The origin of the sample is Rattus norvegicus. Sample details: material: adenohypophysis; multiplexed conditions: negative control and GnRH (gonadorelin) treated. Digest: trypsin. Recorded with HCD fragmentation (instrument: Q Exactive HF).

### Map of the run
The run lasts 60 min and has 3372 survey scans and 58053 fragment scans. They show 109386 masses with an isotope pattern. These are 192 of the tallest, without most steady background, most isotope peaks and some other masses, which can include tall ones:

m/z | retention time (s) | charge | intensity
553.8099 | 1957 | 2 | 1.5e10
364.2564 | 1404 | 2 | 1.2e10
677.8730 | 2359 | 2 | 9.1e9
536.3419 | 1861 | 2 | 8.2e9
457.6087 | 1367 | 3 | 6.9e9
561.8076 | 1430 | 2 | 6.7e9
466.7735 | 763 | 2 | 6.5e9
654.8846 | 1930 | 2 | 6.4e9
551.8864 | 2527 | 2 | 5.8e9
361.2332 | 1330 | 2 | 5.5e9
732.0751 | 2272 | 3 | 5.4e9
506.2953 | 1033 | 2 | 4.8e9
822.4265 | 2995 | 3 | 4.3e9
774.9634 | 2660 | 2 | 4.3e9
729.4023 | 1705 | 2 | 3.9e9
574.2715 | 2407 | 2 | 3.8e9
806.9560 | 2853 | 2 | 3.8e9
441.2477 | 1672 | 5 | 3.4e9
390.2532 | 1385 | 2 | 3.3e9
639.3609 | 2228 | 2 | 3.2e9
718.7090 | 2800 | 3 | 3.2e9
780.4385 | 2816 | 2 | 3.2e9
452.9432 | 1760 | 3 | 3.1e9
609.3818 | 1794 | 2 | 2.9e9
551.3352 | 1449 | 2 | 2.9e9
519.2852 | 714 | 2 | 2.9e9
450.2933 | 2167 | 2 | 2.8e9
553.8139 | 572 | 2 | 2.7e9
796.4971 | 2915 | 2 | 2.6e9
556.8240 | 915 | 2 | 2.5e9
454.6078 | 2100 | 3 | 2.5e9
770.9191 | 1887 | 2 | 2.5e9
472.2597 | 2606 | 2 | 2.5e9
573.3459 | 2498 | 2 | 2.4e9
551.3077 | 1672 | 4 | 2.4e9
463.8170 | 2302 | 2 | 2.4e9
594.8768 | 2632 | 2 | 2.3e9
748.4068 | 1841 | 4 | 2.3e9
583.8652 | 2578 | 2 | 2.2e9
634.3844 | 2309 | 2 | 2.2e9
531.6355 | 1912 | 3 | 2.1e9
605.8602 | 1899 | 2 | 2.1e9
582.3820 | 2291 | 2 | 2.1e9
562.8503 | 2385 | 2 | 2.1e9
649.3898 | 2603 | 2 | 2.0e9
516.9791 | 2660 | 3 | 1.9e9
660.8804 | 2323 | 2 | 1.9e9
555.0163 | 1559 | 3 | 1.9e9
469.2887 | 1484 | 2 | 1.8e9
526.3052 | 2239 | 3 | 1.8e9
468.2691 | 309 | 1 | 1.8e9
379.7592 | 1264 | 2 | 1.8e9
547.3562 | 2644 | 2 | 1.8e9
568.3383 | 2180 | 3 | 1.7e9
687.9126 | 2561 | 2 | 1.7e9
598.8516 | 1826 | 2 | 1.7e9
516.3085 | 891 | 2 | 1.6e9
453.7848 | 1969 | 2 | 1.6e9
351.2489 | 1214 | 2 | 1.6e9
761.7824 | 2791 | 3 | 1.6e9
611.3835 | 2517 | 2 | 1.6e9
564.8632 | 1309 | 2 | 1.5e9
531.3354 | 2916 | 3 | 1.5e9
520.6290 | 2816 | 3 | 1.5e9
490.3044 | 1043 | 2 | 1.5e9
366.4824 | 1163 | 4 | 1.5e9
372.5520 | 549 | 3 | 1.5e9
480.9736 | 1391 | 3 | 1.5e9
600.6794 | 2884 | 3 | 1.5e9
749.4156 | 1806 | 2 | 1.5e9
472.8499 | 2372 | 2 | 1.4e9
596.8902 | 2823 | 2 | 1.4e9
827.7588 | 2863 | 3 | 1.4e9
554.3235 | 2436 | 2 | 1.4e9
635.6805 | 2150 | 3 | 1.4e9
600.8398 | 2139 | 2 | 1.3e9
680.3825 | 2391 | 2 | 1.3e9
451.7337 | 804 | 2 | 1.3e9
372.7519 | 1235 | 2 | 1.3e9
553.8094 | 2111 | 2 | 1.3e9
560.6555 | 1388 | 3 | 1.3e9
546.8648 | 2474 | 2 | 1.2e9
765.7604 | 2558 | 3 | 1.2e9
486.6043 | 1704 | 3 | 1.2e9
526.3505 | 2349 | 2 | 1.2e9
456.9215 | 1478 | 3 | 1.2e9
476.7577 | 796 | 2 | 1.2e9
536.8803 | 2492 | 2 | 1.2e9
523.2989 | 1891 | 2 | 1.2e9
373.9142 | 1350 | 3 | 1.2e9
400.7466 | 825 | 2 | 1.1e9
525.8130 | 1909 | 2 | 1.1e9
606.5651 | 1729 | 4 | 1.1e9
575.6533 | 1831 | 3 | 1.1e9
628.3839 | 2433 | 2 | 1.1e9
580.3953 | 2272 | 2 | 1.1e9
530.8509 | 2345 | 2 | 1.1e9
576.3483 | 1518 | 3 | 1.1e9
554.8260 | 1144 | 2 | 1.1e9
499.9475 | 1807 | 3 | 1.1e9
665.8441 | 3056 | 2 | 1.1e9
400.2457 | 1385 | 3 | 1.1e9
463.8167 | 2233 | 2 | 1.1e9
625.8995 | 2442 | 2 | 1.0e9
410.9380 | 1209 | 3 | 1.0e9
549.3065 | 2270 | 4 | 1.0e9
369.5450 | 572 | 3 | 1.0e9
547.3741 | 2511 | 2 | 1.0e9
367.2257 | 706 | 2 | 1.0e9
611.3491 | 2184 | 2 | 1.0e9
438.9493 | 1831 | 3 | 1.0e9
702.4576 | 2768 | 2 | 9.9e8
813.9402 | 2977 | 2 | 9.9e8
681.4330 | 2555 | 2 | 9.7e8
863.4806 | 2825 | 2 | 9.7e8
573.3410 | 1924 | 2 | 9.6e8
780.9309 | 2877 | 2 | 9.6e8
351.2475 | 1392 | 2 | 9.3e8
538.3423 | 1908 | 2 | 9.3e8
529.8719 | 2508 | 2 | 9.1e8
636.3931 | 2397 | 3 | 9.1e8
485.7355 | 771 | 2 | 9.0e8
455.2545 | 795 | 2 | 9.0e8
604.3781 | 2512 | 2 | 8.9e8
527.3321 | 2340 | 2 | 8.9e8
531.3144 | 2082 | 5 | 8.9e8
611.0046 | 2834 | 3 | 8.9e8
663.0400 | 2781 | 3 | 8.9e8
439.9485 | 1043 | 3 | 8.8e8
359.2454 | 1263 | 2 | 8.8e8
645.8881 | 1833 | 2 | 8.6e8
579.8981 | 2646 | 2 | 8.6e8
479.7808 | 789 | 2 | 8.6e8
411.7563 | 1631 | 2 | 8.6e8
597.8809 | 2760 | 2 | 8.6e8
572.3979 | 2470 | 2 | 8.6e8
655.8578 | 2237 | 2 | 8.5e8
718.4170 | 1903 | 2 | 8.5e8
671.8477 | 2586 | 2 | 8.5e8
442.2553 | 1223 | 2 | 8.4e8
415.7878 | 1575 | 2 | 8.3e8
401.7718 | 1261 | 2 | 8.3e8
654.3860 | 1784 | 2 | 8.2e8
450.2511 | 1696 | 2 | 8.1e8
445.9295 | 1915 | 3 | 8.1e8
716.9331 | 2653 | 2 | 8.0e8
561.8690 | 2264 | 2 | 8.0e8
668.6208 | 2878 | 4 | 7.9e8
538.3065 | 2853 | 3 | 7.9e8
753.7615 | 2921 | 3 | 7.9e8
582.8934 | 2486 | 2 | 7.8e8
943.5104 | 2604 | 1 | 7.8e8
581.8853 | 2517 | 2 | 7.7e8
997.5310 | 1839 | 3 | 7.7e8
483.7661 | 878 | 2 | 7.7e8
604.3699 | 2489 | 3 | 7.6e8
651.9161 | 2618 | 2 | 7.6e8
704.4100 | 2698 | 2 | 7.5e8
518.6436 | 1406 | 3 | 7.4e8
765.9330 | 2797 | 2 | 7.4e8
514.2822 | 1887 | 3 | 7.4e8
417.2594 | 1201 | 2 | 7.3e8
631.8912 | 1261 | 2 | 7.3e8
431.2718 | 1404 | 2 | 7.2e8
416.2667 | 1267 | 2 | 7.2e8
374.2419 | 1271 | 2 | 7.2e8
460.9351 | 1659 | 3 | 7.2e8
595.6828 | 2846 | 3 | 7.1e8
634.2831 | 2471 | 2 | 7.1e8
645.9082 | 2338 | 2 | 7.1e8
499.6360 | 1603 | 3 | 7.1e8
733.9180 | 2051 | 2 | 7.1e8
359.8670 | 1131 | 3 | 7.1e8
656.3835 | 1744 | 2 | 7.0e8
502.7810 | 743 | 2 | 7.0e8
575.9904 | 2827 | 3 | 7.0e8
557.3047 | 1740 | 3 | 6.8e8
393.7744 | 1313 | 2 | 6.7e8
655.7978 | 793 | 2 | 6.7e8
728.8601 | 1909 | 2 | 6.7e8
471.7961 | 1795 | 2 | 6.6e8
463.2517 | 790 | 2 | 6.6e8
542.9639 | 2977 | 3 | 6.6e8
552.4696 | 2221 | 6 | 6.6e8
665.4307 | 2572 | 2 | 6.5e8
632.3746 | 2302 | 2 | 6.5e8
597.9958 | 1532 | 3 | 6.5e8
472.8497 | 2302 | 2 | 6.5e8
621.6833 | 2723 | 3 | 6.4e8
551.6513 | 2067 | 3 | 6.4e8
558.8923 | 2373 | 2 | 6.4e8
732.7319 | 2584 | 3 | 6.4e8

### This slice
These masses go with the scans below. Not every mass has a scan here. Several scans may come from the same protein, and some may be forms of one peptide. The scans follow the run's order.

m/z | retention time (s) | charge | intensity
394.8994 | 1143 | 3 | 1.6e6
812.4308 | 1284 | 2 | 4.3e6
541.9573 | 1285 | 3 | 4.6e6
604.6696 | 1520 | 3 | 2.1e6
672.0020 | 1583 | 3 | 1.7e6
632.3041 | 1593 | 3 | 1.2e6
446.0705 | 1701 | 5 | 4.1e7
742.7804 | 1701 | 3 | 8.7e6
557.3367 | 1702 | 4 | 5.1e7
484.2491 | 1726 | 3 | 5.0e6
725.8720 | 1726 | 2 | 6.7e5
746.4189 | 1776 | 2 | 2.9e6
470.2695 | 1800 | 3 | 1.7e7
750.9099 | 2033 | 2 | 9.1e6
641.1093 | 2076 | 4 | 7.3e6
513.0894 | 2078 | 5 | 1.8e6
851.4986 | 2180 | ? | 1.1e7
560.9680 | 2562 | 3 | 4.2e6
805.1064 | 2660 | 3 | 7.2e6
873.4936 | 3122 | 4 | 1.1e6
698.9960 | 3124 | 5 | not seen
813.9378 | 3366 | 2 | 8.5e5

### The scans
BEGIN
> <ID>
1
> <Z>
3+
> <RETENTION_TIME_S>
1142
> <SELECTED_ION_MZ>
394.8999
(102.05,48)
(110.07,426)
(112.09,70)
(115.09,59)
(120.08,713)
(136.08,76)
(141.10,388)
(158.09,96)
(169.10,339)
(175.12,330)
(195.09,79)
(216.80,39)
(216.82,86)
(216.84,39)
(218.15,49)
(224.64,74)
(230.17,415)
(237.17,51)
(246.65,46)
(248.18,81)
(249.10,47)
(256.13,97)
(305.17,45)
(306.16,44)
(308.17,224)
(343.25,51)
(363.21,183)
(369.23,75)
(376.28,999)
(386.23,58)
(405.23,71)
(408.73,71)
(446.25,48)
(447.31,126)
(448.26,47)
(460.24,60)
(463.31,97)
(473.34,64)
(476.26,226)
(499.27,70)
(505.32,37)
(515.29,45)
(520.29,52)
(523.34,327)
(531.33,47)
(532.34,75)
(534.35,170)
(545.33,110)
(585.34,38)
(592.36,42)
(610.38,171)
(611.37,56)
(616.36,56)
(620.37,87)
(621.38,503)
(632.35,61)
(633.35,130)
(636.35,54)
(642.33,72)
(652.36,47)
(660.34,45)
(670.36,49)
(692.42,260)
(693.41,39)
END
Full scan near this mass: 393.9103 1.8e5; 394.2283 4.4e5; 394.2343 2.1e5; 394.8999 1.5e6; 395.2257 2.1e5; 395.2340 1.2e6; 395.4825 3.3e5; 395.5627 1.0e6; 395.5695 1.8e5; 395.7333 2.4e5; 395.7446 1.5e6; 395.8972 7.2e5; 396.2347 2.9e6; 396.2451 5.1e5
Peak annotations:
m/z 376.28: y1 +K[TMT6plex]
m/z 523.34: y2 +F
m/z 610.38: y3 +S
m/z 308.17: b3 +IGH
m/z 405.23: b4 +P
m/z 476.26: b5 +A
m/z 660.34: b7 +PS
m/z 592.36: y3-H2O
m/z 642.33: b7-H2O
m/z 632.35: a7
m/z 256.13: APS internal
m/z 306.16: HPA internal
m/z 110.07: imm H
m/z 120.08: imm F
m/z 230.17: cleaved tag
Peptide call: IGHPAPSFK[TMT6plex]
Match confidence: high, 99%
Other contenders: none found
Protein: Peroxiredoxin-1 (Prdx1, Q63716)

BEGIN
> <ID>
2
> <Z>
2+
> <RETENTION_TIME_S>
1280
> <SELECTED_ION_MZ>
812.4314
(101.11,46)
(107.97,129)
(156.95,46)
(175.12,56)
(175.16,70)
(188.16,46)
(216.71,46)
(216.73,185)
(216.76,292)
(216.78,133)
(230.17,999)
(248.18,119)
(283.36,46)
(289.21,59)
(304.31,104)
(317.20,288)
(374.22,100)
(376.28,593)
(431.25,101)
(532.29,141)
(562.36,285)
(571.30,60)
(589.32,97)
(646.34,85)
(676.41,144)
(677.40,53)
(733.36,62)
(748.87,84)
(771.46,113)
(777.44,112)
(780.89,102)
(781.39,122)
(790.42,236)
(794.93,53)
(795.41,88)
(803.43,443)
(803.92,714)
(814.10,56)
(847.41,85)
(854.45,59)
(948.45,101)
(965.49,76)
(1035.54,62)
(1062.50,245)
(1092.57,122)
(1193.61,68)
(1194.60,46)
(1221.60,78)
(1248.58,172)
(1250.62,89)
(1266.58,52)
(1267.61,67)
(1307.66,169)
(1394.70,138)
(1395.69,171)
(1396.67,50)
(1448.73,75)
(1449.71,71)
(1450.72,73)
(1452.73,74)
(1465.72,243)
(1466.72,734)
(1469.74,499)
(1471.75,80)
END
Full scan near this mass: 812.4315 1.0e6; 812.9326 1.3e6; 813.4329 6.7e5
Peak annotations:
m/z 376.28: y1 +K[TMT6plex]
m/z 562.36: y2 +W
m/z 676.41: y3 +N
m/z 777.44: y4 +T
m/z 1035.54: y7 +GSN
m/z 1092.57: y8 +G
m/z 1193.61: y9 +T
m/z 1250.62: y10 +G
m/z 1307.66: y11 +G
m/z 317.20: b1 +[TMT6plex]-S
m/z 374.22: b2 +G
m/z 431.25: b3 +G
m/z 532.29: b4 +T
m/z 589.32: b5 +G
m/z 646.34: b6 +G
m/z 847.41: b8 +SN
m/z 948.45: b9 +T
m/z 1062.50: b10 +N
m/z 1248.58: b11 +W
m/z 571.30: b5-H2O
m/z 289.21: a1
m/z 803.43: parent-H2O++
m/z 803.92: parent-NH3++
m/z 230.17: cleaved tag
Peptide call: [TMT6plex]-SGGTGGSNTNWK[TMT6plex]
Match confidence: high, 99%
Other contenders: none found
Protein: Replication protein A subunit (Rpa1, Q7TP21)

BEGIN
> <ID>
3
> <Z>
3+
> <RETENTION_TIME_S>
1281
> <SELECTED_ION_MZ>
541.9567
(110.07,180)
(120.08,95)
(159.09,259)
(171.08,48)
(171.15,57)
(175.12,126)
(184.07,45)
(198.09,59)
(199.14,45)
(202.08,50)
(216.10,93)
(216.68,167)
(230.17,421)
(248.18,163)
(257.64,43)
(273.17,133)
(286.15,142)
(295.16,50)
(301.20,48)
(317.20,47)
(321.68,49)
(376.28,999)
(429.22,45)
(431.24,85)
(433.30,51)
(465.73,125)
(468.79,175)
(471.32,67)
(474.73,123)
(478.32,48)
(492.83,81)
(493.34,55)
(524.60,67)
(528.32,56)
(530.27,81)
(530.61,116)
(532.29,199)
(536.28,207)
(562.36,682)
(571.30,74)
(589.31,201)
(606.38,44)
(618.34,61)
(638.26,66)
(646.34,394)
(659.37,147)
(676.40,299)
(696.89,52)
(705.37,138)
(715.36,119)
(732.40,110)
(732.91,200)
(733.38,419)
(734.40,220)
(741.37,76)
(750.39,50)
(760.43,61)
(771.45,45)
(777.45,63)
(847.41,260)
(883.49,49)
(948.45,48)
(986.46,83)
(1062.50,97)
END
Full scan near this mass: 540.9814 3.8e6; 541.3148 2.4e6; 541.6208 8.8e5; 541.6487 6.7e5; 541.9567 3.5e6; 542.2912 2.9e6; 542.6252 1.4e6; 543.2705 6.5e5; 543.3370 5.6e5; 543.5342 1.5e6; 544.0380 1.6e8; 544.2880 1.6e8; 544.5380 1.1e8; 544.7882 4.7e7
The same neutral mass as scan 2, in a different charge state and at about the same time. The peaks in common include that scan's b5, b6, b8, b10, y1, y2, y3 and y4.
Peak annotations:
m/z 376.28: y1 +K[TMT6plex]
m/z 562.36: y2 +W
m/z 676.40: y3 +N
m/z 777.45: y4 +T
m/z 317.20: b1 +[TMT6plex]-S
m/z 431.24: b3 +GG
m/z 532.29: b4 +T
m/z 589.31: b5 +G
m/z 646.34: b6 +G
m/z 847.41: b8 +SN
m/z 1062.50: b10 +TN
m/z 273.17: y2-NH3++
m/z 659.37: y3-NH3
m/z 571.30: b5-H2O
m/z 715.36: b7-H2O
m/z 618.34: a6
m/z 536.28: parent-NH3+++
m/z 184.07: SN-H2O internal
m/z 198.09: NT-H2O internal
m/z 202.08: SN internal
m/z 216.10: NT internal
m/z 159.09: imm W
m/z 230.17: cleaved tag
Peptide call: [TMT6plex]-SGGTGGSNTNWK[TMT6plex]
Match confidence: high, 99%
Other contenders: none found
Protein: Replication protein A subunit (Rpa1, Q7TP21)

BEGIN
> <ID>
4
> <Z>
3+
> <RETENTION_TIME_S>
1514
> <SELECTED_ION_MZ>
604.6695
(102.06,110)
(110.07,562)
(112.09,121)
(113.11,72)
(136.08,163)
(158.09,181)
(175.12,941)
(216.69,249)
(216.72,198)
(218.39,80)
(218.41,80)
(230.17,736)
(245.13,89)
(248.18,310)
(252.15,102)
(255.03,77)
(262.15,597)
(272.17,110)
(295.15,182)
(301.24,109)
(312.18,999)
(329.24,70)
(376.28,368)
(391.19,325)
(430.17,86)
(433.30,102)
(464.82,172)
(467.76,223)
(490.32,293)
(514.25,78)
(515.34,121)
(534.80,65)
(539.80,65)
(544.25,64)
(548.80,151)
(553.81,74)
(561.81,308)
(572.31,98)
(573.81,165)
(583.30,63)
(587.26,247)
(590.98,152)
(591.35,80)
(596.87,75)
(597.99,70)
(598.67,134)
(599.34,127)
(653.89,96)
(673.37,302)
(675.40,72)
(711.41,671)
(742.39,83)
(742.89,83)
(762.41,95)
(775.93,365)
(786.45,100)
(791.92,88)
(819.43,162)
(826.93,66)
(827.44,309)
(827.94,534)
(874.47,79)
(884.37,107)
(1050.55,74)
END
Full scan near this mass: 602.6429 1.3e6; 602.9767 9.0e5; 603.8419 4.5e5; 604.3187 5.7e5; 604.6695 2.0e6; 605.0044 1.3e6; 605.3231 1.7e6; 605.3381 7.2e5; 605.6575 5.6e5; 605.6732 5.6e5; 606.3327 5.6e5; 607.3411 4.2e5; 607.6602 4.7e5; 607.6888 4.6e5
Peak annotations:
m/z 175.12: y1 +R
m/z 262.15: y2 +S
m/z 391.19: y3 +E
m/z 884.37: y7
m/z 742.39: y10++ +K[TMT6plex]LE
m/z 329.24: b1 +[TMT6plex]-V
m/z 464.82: b4++ +K[TMT6plex]LE
m/z 515.34: b5++ +T
m/z 596.87: b6++ +Y
m/z 653.89: b7++ +N
m/z 711.41: b8++ +D
m/z 775.93: b9++ +E
m/z 819.43: b10++ +S
m/z 158.09: y1-NH3
m/z 245.13: y2-NH3
m/z 301.24: a1
m/z 598.67: parent-H2O+++
m/z 102.06: imm E
m/z 112.09: imm R-NH3
m/z 136.08: imm Y
m/z 230.17: cleaved tag
m/z 742.89: y10++ isotope
Peptide call: [TMT6plex]-VK[TMT6plex]LETYNDESR
Match confidence: high, 99%
Other contenders: none found
Protein: Replication protein A subunit (Rpa1, Q7TP21)

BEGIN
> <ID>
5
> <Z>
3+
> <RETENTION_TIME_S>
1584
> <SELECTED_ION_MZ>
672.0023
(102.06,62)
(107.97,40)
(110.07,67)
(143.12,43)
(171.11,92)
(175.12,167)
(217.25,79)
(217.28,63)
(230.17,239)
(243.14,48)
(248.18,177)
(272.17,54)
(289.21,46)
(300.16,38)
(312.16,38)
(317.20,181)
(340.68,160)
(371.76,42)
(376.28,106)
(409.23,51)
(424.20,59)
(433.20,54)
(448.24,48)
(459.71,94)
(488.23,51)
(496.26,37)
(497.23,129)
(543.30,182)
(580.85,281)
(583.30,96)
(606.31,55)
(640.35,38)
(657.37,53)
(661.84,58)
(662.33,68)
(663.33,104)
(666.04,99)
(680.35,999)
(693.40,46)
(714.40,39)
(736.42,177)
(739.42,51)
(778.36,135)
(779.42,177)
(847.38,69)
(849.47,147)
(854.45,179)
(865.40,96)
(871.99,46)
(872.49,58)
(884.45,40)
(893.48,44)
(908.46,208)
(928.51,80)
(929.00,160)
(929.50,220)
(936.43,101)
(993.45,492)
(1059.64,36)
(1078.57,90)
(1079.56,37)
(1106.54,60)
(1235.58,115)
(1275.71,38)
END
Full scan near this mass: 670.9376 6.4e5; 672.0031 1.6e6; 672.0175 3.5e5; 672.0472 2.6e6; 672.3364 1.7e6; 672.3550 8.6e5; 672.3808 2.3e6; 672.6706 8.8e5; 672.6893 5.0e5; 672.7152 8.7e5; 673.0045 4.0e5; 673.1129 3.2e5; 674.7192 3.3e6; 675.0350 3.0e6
Peak annotations:
m/z 175.12: y1 +R
m/z 409.23: y3 +PH
m/z 496.26: y4 +S
m/z 583.30: y5 +S
m/z 680.35: y6 +P
m/z 340.68: y6++
m/z 779.42: y7 +V
m/z 908.46: y8 +E
m/z 1078.57: y10 +GL
m/z 317.20: b1 +[TMT6plex]-S
m/z 448.24: b2 +M
m/z 606.31: b4 +GT
m/z 663.33: b5 +G
m/z 778.36: b6 +D
m/z 865.40: b7 +S
m/z 936.43: b8 +A
m/z 993.45: b9 +G
m/z 1106.54: b10 +L
m/z 1235.58: b11 +E
m/z 662.33: y6-H2O
m/z 847.38: b7-H2O
m/z 289.21: a1
m/z 143.12: GL-CO internal
m/z 171.11: GL internal
m/z 243.14: LE internal
m/z 300.16: GLE internal
m/z 102.06: imm E
m/z 110.07: imm H
m/z 230.17: cleaved tag
Peptide call: [TMT6plex]-SMGTGDSAGLEVPSSPHR
Match confidence: high, 99%
Other contenders: none found
Protein: Zc3hc1 protein (Zc3hc1, B2RYM6)
Further peaks fit a co-eluting peptide: [TMT6plex]-SPEPVDTTSEIK[TMT6plex]PR (3+), giving y2 272.17, b3 543.30, b4 640.35, b5 739.42, b6 854.45, y7 1059.64

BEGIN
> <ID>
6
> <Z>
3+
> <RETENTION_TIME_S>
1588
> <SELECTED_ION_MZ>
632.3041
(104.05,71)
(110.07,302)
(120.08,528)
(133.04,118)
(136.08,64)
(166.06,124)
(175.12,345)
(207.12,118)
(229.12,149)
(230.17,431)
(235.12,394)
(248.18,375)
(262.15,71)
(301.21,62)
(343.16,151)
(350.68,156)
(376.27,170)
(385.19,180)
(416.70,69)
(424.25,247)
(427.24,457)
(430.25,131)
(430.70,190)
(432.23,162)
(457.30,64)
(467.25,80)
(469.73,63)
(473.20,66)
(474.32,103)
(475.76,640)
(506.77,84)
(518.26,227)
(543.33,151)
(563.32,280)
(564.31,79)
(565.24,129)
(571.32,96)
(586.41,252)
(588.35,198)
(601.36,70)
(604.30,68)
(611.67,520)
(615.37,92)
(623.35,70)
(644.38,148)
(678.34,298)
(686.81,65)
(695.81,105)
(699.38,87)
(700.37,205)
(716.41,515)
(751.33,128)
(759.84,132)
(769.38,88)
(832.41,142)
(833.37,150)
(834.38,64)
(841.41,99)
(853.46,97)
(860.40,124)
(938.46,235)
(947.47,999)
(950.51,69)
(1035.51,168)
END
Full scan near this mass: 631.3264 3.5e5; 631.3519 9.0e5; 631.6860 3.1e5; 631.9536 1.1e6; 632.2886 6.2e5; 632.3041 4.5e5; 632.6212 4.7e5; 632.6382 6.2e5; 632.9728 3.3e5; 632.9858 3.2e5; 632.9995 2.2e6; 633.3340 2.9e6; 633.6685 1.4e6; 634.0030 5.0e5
Peak annotations:
m/z 175.12: y1 +R
m/z 563.32: y5
m/z 678.34: y6 +N[Deamidated]
m/z 841.41: y7 +Y
m/z 938.46: y8 +P
m/z 469.73: y8++
m/z 1035.51: y9 +P
m/z 518.26: y9++
m/z 424.25: b2 +[TMT6plex]-GH
m/z 571.32: b3 +F
m/z 700.37: b4 +E
m/z 350.68: b4++
m/z 860.40: b5 +C[Carbamidomethyl]
m/z 430.70: b5++
m/z 473.20: PPYN[Deamidated] internal
m/z 110.07: imm H
m/z 120.08: imm F
m/z 133.04: imm C(cam)
m/z 136.08: imm Y
m/z 230.17: cleaved tag
Peptide call: [TMT6plex]-GHFEC[Carbamidomethyl]PPYN[Deamidated]SSTIR
Match confidence: high, 98%
Other contenders: none found
Protein: Lariat debranching enzyme (Dbr1, A6I2E0)

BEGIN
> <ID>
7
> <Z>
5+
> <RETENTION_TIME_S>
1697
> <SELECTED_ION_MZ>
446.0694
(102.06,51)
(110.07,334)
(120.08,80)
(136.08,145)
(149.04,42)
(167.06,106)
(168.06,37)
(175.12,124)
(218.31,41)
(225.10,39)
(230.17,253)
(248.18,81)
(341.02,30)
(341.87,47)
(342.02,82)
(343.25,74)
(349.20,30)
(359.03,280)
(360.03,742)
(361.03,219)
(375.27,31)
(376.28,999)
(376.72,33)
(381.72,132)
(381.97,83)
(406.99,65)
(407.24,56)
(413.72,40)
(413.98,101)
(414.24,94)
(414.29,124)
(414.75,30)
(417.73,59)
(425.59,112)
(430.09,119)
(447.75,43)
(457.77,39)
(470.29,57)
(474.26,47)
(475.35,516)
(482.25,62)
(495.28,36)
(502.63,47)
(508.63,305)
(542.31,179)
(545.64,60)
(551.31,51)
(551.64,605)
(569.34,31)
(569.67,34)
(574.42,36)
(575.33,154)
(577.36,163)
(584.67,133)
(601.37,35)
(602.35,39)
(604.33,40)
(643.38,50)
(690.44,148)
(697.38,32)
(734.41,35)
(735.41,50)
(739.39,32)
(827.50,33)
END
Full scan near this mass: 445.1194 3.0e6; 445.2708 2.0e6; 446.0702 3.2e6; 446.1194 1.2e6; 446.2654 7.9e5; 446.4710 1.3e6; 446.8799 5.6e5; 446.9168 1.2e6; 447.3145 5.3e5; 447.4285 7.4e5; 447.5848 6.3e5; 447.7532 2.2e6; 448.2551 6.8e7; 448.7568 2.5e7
Peak annotations:
m/z 376.28: y1 +K[TMT6plex]
m/z 475.35: y2 +V
m/z 574.42: y3 +V
m/z 343.25: b1 +[TMT6plex]-L
m/z 414.29: b2 +A
m/z 577.36: b3 +Y
m/z 690.44: b4 +L
m/z 827.50: b5 +H
m/z 457.77: b6++ +S
m/z 470.29: b8+++ +HK[TMT6plex]
m/z 508.63: b9+++ +D
m/z 551.64: b10+++ +E
m/z 584.67: b11+++ +V
m/z 225.10: HS internal
m/z 739.39: HK[TMT6plex]DE internal
m/z 102.06: imm E
m/z 110.07: imm H
m/z 136.08: imm Y
m/z 230.17: cleaved tag
Peptide call: [TMT6plex]-LAYLHSHK[TMT6plex]DEVVK[TMT6plex]
Match confidence: high, 99%
Other contenders: none found
Protein: IQ motif containing GTPase activating protein 1 (Iqgap1, A0A8I6AJK7)

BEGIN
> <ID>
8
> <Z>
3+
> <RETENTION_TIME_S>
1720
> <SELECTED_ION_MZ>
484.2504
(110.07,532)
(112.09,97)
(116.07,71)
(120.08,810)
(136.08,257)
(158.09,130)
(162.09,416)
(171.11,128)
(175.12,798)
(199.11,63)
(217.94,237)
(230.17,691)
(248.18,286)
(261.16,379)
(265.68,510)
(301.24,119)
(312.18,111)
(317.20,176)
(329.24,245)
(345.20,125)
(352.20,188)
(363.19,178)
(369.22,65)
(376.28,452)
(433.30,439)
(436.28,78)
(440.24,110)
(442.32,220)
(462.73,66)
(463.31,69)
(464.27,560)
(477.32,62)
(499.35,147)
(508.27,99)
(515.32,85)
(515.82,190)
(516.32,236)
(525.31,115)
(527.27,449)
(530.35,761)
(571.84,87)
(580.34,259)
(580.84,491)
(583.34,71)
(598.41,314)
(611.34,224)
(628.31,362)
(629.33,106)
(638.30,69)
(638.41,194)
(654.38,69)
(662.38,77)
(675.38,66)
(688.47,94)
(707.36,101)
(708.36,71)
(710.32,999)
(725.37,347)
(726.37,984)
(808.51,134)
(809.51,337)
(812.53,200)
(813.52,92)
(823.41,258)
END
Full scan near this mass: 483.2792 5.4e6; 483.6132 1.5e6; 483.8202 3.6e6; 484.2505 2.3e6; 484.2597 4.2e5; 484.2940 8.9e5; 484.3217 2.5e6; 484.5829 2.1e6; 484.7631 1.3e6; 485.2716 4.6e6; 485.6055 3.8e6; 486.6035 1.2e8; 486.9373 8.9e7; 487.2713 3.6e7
Peak annotations:
m/z 175.12: y1 +R
m/z 312.18: y2 +H
m/z 440.24: y3 +Q
m/z 527.27: y4 +S
m/z 628.31: y5 +T
m/z 725.37: y6 +P
m/z 363.19: y6++
m/z 317.20: b1 +[TMT6plex]-S
m/z 464.27: b2 +F
m/z 611.34: b3 +F
m/z 726.37: b4 +D
m/z 823.41: b5 +P
m/z 158.09: y1-NH3
m/z 707.36: y6-H2O
m/z 708.36: b4-H2O
m/z 436.28: a2
m/z 583.34: a3
m/z 110.07: imm H
m/z 112.09: imm R-NH3
m/z 120.08: imm F
m/z 230.17: cleaved tag
Peptide call: [TMT6plex]-SFFDPTSQHR
Match confidence: high, 99%
Other contenders: none found
Protein: Zc3hc1 protein (Zc3hc1, B2RYM6)

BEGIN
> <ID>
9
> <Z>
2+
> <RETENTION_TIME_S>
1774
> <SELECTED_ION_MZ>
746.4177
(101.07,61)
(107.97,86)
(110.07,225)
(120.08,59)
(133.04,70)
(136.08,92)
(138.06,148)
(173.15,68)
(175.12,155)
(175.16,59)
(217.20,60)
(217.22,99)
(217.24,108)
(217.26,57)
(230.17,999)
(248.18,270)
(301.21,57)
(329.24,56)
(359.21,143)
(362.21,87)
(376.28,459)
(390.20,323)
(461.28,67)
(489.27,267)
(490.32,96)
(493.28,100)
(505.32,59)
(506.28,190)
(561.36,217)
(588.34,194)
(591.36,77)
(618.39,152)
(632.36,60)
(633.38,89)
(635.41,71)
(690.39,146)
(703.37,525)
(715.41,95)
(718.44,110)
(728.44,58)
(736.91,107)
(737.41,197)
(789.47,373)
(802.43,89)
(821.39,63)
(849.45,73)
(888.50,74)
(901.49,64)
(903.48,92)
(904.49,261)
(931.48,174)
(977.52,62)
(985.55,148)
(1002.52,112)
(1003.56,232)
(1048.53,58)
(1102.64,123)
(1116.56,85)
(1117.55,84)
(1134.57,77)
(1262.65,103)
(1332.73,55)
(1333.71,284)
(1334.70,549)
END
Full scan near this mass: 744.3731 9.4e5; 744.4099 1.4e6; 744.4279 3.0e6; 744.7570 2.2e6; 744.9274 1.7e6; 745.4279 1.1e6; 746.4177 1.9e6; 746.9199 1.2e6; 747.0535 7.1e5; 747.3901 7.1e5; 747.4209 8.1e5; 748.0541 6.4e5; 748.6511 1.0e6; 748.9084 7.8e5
Peak annotations:
m/z 376.28: y1 +K[TMT6plex]
m/z 490.32: y2 +N
m/z 561.36: y3 +A
m/z 690.39: y4 +E
m/z 789.47: y5 +V
m/z 904.49: y6 +D
m/z 1003.56: y7 +V
m/z 1102.64: y8 +V
m/z 390.20: b1 +[TMT6plex]-C[Carbamidomethyl]
m/z 489.27: b2 +V
m/z 588.34: b3 +V
m/z 703.37: b4 +D
m/z 802.43: b5 +V
m/z 931.48: b6 +E
m/z 1002.52: b7 +A
m/z 1116.56: b8 +N
m/z 985.55: y7-H2O
m/z 493.28: y7-H2O++
m/z 362.21: a1
m/z 461.28: a2
m/z 903.48: a6
m/z 737.41: parent-H2O++
m/z 133.04: imm C(cam)
m/z 230.17: cleaved tag
Peptide call: [TMT6plex]-C[Carbamidomethyl]VVDVEANK[TMT6plex]
Match confidence: high, 99%
Other contenders: none found
Protein: Kinesin family member 13B (Kif13b, A0ABK0LK29)

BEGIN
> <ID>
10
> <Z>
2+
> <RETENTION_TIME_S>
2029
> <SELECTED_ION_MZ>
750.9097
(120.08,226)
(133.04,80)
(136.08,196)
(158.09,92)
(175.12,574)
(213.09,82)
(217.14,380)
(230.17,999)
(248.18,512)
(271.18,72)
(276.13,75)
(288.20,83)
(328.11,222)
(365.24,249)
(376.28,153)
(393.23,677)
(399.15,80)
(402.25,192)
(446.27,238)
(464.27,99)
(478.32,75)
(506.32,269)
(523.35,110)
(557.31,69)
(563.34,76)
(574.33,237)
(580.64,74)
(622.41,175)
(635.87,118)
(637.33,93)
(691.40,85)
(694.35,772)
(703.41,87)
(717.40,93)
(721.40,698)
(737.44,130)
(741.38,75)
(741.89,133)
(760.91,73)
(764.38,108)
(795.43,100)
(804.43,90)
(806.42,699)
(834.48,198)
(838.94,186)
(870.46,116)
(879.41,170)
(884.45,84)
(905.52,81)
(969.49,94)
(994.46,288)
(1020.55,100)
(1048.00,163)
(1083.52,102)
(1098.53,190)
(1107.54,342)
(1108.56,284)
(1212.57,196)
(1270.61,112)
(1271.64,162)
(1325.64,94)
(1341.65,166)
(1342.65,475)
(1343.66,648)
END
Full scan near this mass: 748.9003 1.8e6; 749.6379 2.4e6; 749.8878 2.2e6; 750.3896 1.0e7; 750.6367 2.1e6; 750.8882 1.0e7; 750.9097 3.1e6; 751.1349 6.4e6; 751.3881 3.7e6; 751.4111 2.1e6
Peak annotations:
m/z 376.28: y1 +K[TMT6plex]
m/z 523.35: y2 +F
m/z 622.41: y3 +V
m/z 737.44: y4 +D
m/z 393.23: b1 +[TMT6plex]-Y
m/z 464.27: b2 +A
m/z 764.38: b5 +GQD
m/z 879.41: b6 +D
m/z 506.32: y2-NH3
m/z 1107.54: b8-H2O
m/z 365.24: a1
m/z 120.08: imm F
m/z 136.08: imm Y
m/z 230.17: cleaved tag
Peptide call: [TMT6plex]-YAGQDDVFK[TMT6plex]
Match confidence: high, 99%
Other contenders: none found
Protein: Kinesin family member 13B (Kif13b, A0ABK0LK29)

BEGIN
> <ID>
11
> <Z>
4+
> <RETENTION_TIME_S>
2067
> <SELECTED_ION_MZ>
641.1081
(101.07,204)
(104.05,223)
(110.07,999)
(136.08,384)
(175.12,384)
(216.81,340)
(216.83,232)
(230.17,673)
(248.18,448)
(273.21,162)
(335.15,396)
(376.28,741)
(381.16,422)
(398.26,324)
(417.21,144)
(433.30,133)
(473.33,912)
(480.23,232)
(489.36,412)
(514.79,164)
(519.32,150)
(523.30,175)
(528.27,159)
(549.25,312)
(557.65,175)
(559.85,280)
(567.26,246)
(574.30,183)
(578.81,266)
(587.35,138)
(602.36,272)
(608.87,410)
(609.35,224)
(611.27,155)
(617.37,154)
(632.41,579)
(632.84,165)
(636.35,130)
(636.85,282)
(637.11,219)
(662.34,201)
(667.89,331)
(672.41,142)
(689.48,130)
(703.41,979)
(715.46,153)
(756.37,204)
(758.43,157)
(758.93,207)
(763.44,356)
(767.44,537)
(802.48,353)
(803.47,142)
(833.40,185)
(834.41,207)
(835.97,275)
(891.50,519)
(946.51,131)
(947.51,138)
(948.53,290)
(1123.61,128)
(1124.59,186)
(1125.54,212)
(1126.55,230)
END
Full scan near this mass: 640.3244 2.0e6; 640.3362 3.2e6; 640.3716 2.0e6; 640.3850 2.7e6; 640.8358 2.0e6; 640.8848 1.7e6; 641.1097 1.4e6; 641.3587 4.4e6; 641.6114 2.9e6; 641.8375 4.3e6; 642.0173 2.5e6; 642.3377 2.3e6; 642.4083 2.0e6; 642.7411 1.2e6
Peak annotations:
m/z 376.28: y1 +K[TMT6plex]
m/z 433.30: y2 +G
m/z 559.85: y6++
m/z 617.37: y7++ +D
m/z 667.89: y8++ +T
m/z 703.41: y9++ +A
m/z 767.44: y10++ +Q
m/z 835.97: y11++ +H
m/z 557.65: y11+++
m/z 519.32: b3 +[TMT6plex]-FAA
m/z 632.41: b4 +L
m/z 763.44: b5 +M
m/z 891.50: b6 +Q
m/z 514.79: b7++ +H
m/z 578.81: b8++ +Q
m/z 758.43: y10-H2O++
m/z 758.93: y10-NH3++
m/z 636.85: parent-NH3++++
m/z 101.07: imm Q
m/z 104.05: imm M
m/z 110.07: imm H
m/z 230.17: cleaved tag
m/z 637.11: parent-NH3++++ isotope
Peptide call: [TMT6plex]-FAALMQHQATDK[TMT6plex]EQAGK[TMT6plex]
Match confidence: high, 98%
Other contenders: none found
Protein: Lariat debranching enzyme (Dbr1, A6I2E0)

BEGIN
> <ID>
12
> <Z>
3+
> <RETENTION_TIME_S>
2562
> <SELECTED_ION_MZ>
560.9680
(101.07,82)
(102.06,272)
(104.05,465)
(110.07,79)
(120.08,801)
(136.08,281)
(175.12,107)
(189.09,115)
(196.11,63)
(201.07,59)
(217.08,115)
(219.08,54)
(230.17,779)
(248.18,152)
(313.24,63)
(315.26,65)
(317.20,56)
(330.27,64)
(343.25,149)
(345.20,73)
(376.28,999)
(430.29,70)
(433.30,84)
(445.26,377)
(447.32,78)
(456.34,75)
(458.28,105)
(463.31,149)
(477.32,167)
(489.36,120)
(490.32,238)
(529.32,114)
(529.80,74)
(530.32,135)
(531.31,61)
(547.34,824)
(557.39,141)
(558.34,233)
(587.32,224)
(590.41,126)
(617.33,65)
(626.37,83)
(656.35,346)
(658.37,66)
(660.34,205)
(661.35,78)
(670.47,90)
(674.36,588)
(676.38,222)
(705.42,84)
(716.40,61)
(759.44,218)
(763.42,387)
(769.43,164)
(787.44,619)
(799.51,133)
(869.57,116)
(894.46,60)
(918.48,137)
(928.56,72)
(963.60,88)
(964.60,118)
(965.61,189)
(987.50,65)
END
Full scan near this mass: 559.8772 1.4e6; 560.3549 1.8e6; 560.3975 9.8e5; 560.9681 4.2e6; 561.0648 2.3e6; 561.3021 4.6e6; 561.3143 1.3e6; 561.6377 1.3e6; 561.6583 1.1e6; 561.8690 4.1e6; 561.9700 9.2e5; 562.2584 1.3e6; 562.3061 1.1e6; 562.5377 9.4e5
Peak annotations:
m/z 376.28: y1 +K[TMT6plex]
m/z 490.32: y2 +N
m/z 547.34: y3 +G
m/z 676.38: y4 +E
m/z 763.42: y5 +S
m/z 894.46: y6 +M
m/z 345.20: b1 +[TMT6plex]-D
m/z 458.28: b2 +I
m/z 587.32: b3 +E
m/z 674.36: b4 +S
m/z 787.44: b5 +L
m/z 918.48: b6 +M
m/z 530.32: y3-NH3
m/z 658.37: y4-H2O
m/z 660.34: y10-NH3++
m/z 656.35: b4-H2O
m/z 769.43: b5-H2O
m/z 987.50: b7-H2O
m/z 317.20: a1
m/z 189.09: ES-CO internal
m/z 201.07: MS-H2O internal
m/z 217.08: ES internal
m/z 219.08: MS internal
m/z 102.06: imm E
m/z 104.05: imm M
m/z 230.17: cleaved tag
Peptide call: [TMT6plex]-DIESLMSEGNK[TMT6plex]
Match confidence: high, 99%
Other contenders: none found
Protein: Kinesin family member 13B (Kif13b, A0ABK0LK29)

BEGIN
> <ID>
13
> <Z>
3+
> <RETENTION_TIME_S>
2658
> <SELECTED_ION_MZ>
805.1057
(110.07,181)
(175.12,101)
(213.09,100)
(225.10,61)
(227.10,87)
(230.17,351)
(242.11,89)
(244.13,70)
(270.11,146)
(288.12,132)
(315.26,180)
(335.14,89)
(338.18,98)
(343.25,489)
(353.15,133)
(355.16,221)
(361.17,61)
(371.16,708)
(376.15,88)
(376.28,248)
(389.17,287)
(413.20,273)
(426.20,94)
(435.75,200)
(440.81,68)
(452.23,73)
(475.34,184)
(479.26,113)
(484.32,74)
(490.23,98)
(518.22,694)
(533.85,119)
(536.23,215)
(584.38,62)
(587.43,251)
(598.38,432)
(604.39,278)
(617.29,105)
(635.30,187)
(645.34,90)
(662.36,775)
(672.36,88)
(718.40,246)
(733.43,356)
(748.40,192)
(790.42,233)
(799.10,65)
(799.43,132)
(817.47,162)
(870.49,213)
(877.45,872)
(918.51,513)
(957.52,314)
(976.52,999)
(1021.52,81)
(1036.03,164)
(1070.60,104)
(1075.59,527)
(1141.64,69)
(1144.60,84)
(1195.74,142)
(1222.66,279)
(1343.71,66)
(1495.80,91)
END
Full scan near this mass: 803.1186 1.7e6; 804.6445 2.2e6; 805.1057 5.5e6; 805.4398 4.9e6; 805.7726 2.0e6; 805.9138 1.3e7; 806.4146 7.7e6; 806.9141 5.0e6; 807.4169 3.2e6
Peak annotations:
m/z 376.28: y1 +K[TMT6plex]
m/z 475.34: y2 +V
m/z 604.39: y3 +E
m/z 733.43: y4 +E
m/z 870.49: y5 +H
m/z 435.75: y5++
m/z 957.52: y6 +S
m/z 479.26: y6++
m/z 1070.60: y7 +L
m/z 1141.64: y8 +A
m/z 1495.80: y11 +PEQ
m/z 748.40: y11++
m/z 1036.03: y16++
m/z 343.25: b1 +[TMT6plex]-L
m/z 718.40: b4 +PYD
m/z 817.47: b5 +V
m/z 918.51: b6 +T
m/z 1144.60: b8 +PE
m/z 1343.71: b10 +QA
m/z 315.26: a1
m/z 799.10: parent-H2O+++
m/z 799.43: parent-NH3+++
m/z 338.18: LSH internal
m/z 355.16: PEQ internal
m/z 376.15: PYD internal
m/z 413.20: DVTP internal
m/z 426.20: PEQA internal
m/z 110.07: imm H
m/z 230.17: cleaved tag
Peptide call: [TMT6plex]-LPYDVTPEQALSHEEVK[TMT6plex]
Match confidence: high, 99%
Other contenders: none found
Protein: IQ motif containing GTPase activating protein 1 (Iqgap1, A0A8I6AJK7)

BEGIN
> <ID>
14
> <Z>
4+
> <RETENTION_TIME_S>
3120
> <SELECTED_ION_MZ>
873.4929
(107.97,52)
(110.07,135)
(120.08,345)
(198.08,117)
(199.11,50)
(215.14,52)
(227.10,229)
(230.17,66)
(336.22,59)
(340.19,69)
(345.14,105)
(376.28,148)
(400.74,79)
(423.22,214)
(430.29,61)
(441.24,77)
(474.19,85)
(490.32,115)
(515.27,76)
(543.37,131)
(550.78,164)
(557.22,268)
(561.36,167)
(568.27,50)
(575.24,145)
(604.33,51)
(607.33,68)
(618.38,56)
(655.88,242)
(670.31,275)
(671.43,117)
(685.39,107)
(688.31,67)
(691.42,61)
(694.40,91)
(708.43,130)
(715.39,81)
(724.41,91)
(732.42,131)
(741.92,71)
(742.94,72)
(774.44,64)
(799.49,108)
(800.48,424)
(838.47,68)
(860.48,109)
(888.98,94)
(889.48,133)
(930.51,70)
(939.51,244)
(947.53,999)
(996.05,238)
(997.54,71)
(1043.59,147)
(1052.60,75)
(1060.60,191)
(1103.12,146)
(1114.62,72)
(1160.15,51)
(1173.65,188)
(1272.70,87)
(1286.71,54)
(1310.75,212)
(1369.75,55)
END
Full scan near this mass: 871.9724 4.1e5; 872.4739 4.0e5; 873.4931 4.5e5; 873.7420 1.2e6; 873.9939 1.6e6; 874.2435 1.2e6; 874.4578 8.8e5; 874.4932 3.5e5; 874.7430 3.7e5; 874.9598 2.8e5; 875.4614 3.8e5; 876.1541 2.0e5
Peak annotations:
m/z 376.28: y1 +K[TMT6plex]
m/z 561.36: y3 +GQ
m/z 708.43: y4 +F
m/z 1043.59: y7 +PTH
m/z 1114.62: y8 +A
m/z 1310.75: y10 +PV
m/z 655.88: y10++
m/z 724.41: y11++ +H
m/z 838.47: y13++ +EV
m/z 888.98: y14++ +T
m/z 939.51: y15++ +T
m/z 996.05: y16++ +L
m/z 1052.60: y17++ +I
m/z 1103.12: y18++ +T
m/z 1272.70: y21++ +PEI
m/z 430.29: b2 +[TMT6plex]-SI
m/z 543.37: b3 +I
m/z 671.43: b4 +Q
m/z 800.48: b5 +E
m/z 947.53: b6 +F
m/z 1173.65: b8 +PE
m/z 1286.71: b9 +I
m/z 715.39: y11-H2O++
m/z 930.51: b6-NH3
m/z 1369.75: b10-H2O
m/z 199.11: PT internal
m/z 215.14: IT internal
m/z 227.10: PE internal
m/z 340.19: PEI internal
m/z 441.24: PEIT internal
m/z 110.07: imm H
m/z 120.08: imm F
m/z 230.17: cleaved tag
m/z 889.48: y14++ isotope
Peptide call: [TMT6plex]-SIIQEFPEITILTTEVHPVAPTHFGQK[TMT6plex]
Match confidence: high, 99%
Other contenders: none found
Protein: Uracil phosphoribosyltransferase homolog (Uprt, A0A8I6G3Q5)

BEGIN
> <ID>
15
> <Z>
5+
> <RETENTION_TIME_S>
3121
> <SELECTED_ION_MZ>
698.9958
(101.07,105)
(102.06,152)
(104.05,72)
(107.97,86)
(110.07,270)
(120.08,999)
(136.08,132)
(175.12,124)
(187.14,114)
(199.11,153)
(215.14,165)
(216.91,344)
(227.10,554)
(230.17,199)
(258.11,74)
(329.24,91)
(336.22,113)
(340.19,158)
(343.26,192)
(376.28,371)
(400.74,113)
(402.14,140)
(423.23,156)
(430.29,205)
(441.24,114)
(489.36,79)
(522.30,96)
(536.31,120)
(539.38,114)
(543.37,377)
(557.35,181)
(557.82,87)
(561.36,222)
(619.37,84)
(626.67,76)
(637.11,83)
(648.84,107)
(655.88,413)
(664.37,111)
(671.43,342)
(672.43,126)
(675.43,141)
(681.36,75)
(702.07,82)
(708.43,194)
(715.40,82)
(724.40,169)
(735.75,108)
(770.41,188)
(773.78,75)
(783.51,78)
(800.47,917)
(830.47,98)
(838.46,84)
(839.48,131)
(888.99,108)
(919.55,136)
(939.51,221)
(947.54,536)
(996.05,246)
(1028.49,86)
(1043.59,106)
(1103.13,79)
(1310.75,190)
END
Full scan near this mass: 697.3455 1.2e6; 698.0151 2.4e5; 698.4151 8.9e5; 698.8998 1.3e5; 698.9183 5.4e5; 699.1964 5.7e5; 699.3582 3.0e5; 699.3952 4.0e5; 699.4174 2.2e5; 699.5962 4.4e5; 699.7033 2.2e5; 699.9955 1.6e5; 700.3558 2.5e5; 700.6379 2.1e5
Same neutral mass as scan 14, in a different charge state and at about the same time. The peaks in common include scan 14's y10, y10++, y11++, y13++, y14++, y15++, y16++ and y18++.
Peak annotations:
m/z 376.28: y1 +K[TMT6plex]
m/z 561.36: y3 +GQ
m/z 708.43: y4 +F
m/z 1043.59: y7 +PTH
m/z 522.30: y7++
m/z 557.82: y8++ +A
m/z 1310.75: y10 +PV
m/z 655.88: y10++
m/z 724.40: y11++ +H
m/z 838.46: y13++ +EV
m/z 888.99: y14++ +T
m/z 939.51: y15++ +T
m/z 626.67: y15+++
m/z 996.05: y16++ +L
m/z 664.37: y16+++
m/z 702.07: y17+++ +I
m/z 1103.13: y18++ +T
m/z 735.75: y18+++
m/z 430.29: b2 +[TMT6plex]-SI
m/z 543.37: b3 +I
m/z 671.43: b4 +Q
m/z 800.47: b5 +E
m/z 947.54: b6 +F
m/z 715.40: y11-H2O++
m/z 919.55: a6
m/z 187.14: IT-CO internal
m/z 199.11: PT internal
m/z 215.14: IT internal
m/z 227.10: PE internal
m/z 258.11: QE internal
m/z 340.19: PEI internal
m/z 441.24: PEIT internal
m/z 101.07: imm Q
m/z 102.06: imm E
m/z 110.07: imm H
m/z 120.08: imm F
m/z 230.17: cleaved tag
Peptide call: [TMT6plex]-SIIQEFPEITILTTEVHPVAPTHFGQK[TMT6plex]
Match confidence: high, 99%
Other contenders: none found
Protein: Uracil phosphoribosyltransferase homolog (Uprt, A0A8I6G3Q5)

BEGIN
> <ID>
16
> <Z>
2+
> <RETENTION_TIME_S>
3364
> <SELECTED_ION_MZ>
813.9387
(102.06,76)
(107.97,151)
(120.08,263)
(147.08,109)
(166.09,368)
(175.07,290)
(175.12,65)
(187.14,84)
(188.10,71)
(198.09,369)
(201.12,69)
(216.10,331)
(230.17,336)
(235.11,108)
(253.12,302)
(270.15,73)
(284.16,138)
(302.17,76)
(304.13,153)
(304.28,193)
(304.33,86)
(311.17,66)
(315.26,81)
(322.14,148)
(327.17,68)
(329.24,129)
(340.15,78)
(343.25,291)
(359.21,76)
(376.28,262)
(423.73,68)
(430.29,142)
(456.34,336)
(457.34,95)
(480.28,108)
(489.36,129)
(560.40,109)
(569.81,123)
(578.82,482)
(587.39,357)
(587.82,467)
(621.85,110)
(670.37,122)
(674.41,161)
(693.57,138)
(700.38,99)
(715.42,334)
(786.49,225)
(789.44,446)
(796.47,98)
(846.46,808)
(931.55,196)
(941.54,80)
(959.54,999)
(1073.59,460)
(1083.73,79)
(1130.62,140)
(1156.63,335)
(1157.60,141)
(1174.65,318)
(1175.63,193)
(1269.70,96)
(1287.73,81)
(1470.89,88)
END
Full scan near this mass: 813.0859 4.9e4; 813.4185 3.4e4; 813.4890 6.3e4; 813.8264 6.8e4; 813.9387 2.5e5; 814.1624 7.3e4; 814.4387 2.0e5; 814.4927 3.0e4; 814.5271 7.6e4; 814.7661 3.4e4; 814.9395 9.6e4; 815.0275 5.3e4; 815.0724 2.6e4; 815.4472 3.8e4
Peak annotations:
m/z 166.09: y1 +F
m/z 253.12: y2 +S
m/z 340.15: y3 +S
m/z 343.25: b1 +[TMT6plex]-L
m/z 456.34: b2 +L
m/z 587.39: b3 +M
m/z 674.41: b4 +S
m/z 789.44: b5 +D
m/z 846.46: b6 +G
m/z 959.54: b7 +L
m/z 1073.59: b8 +N
m/z 1174.65: b9 +T
m/z 1287.73: b10 +L
m/z 235.11: y2-H2O
m/z 322.14: y3-H2O
m/z 941.54: b7-H2O
m/z 1156.63: b9-H2O
m/z 1157.60: b9-NH3
m/z 1269.70: b10-H2O
m/z 315.26: a1
m/z 931.55: a7
m/z 147.08: SS-CO internal
m/z 175.07: SS internal
m/z 188.10: NT-CO internal
m/z 198.09: NT-H2O internal
m/z 201.12: LS internal
m/z 216.10: NT internal
m/z 284.16: TLS-H2O internal
m/z 302.17: TLS internal
m/z 120.08: imm F
m/z 230.17: cleaved tag
Peptide call: [TMT6plex]-LLMSDGLNTLSSF
Match confidence: high, 99%
Other contenders: none found
Protein: Replication protein A subunit (Rpa1, Q7TP21)

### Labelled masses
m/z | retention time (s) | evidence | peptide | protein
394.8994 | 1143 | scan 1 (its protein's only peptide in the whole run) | IGHPAPSFK[TMT6plex] | Prdx1 (rests on one peptide)
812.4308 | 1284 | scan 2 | [TMT6plex]-SGGTGGSNTNWK[TMT6plex] | Rpa1
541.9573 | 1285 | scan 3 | [TMT6plex]-SGGTGGSNTNWK[TMT6plex] | Rpa1
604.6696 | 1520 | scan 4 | [TMT6plex]-VK[TMT6plex]LETYNDESR | Rpa1
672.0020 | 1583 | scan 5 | [TMT6plex]-SMGTGDSAGLEVPSSPHR | Zc3hc1
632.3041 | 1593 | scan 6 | [TMT6plex]-GHFEC[Carbamidomethyl]PPYN[Deamidated]SSTIR | Dbr1
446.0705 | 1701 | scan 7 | [TMT6plex]-LAYLHSHK[TMT6plex]DEVVK[TMT6plex] | Iqgap1
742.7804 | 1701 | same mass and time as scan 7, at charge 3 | [TMT6plex]-LAYLHSHK[TMT6plex]DEVVK[TMT6plex] | Iqgap1
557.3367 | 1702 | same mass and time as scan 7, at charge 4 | [TMT6plex]-LAYLHSHK[TMT6plex]DEVVK[TMT6plex] | Iqgap1
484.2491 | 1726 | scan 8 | [TMT6plex]-SFFDPTSQHR | Zc3hc1
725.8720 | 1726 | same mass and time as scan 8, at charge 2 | [TMT6plex]-SFFDPTSQHR | Zc3hc1
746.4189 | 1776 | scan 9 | [TMT6plex]-C[Carbamidomethyl]VVDVEANK[TMT6plex] | Kif13b
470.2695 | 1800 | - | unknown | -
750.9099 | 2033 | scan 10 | [TMT6plex]-YAGQDDVFK[TMT6plex] | Kif13b
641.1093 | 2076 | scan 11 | [TMT6plex]-FAALMQHQATDK[TMT6plex]EQAGK[TMT6plex] | Dbr1
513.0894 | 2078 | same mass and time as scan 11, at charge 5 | [TMT6plex]-FAALMQHQATDK[TMT6plex]EQAGK[TMT6plex] | Dbr1
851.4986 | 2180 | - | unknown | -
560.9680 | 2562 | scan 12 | [TMT6plex]-DIESLMSEGNK[TMT6plex] | Kif13b
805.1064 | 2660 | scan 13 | [TMT6plex]-LPYDVTPEQALSHEEVK[TMT6plex] | Iqgap1
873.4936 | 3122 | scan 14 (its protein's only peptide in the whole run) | [TMT6plex]-SIIQEFPEITILTTEVHPVAPTHFGQK[TMT6plex] | Uprt (rests on one peptide)
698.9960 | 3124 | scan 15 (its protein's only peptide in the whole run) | [TMT6plex]-SIIQEFPEITILTTEVHPVAPTHFGQK[TMT6plex] | Uprt (rests on one peptide)
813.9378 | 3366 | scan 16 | [TMT6plex]-LLMSDGLNTLSSF | Rpa1

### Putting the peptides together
- Scans 2, 3, 4 and 16: 3 peptides of Replication protein A subunit (Rpa1, Q7TP21). These scans cover residues 31-43, 490-501 and 642-652 of its 680 residues.
- Scans 5 and 8: 2 peptides of Zc3hc1 protein (Zc3hc1, B2RYM6). These scans cover residues 380-397 and 416-425 of its 501 residues.
- Scans 6 and 11: 2 peptides of Lariat debranching enzyme (Dbr1, A6I2E0). These scans cover residues 135-148 and 231-247 of its 545 residues.
- Scans 7 and 13: 2 peptides of IQ motif containing GTPase activating protein 1 (Iqgap1, A0A8I6AJK7). These scans cover residues 918-930 and 1231-1247 of its 1776 residues.
- Scans 9, 10 and 12: 3 peptides of Kinesin family member 13B (Kif13b, A0ABK0LK29). These scans cover residues 100-108, 147-155 and 270-280 of its 1917 residues.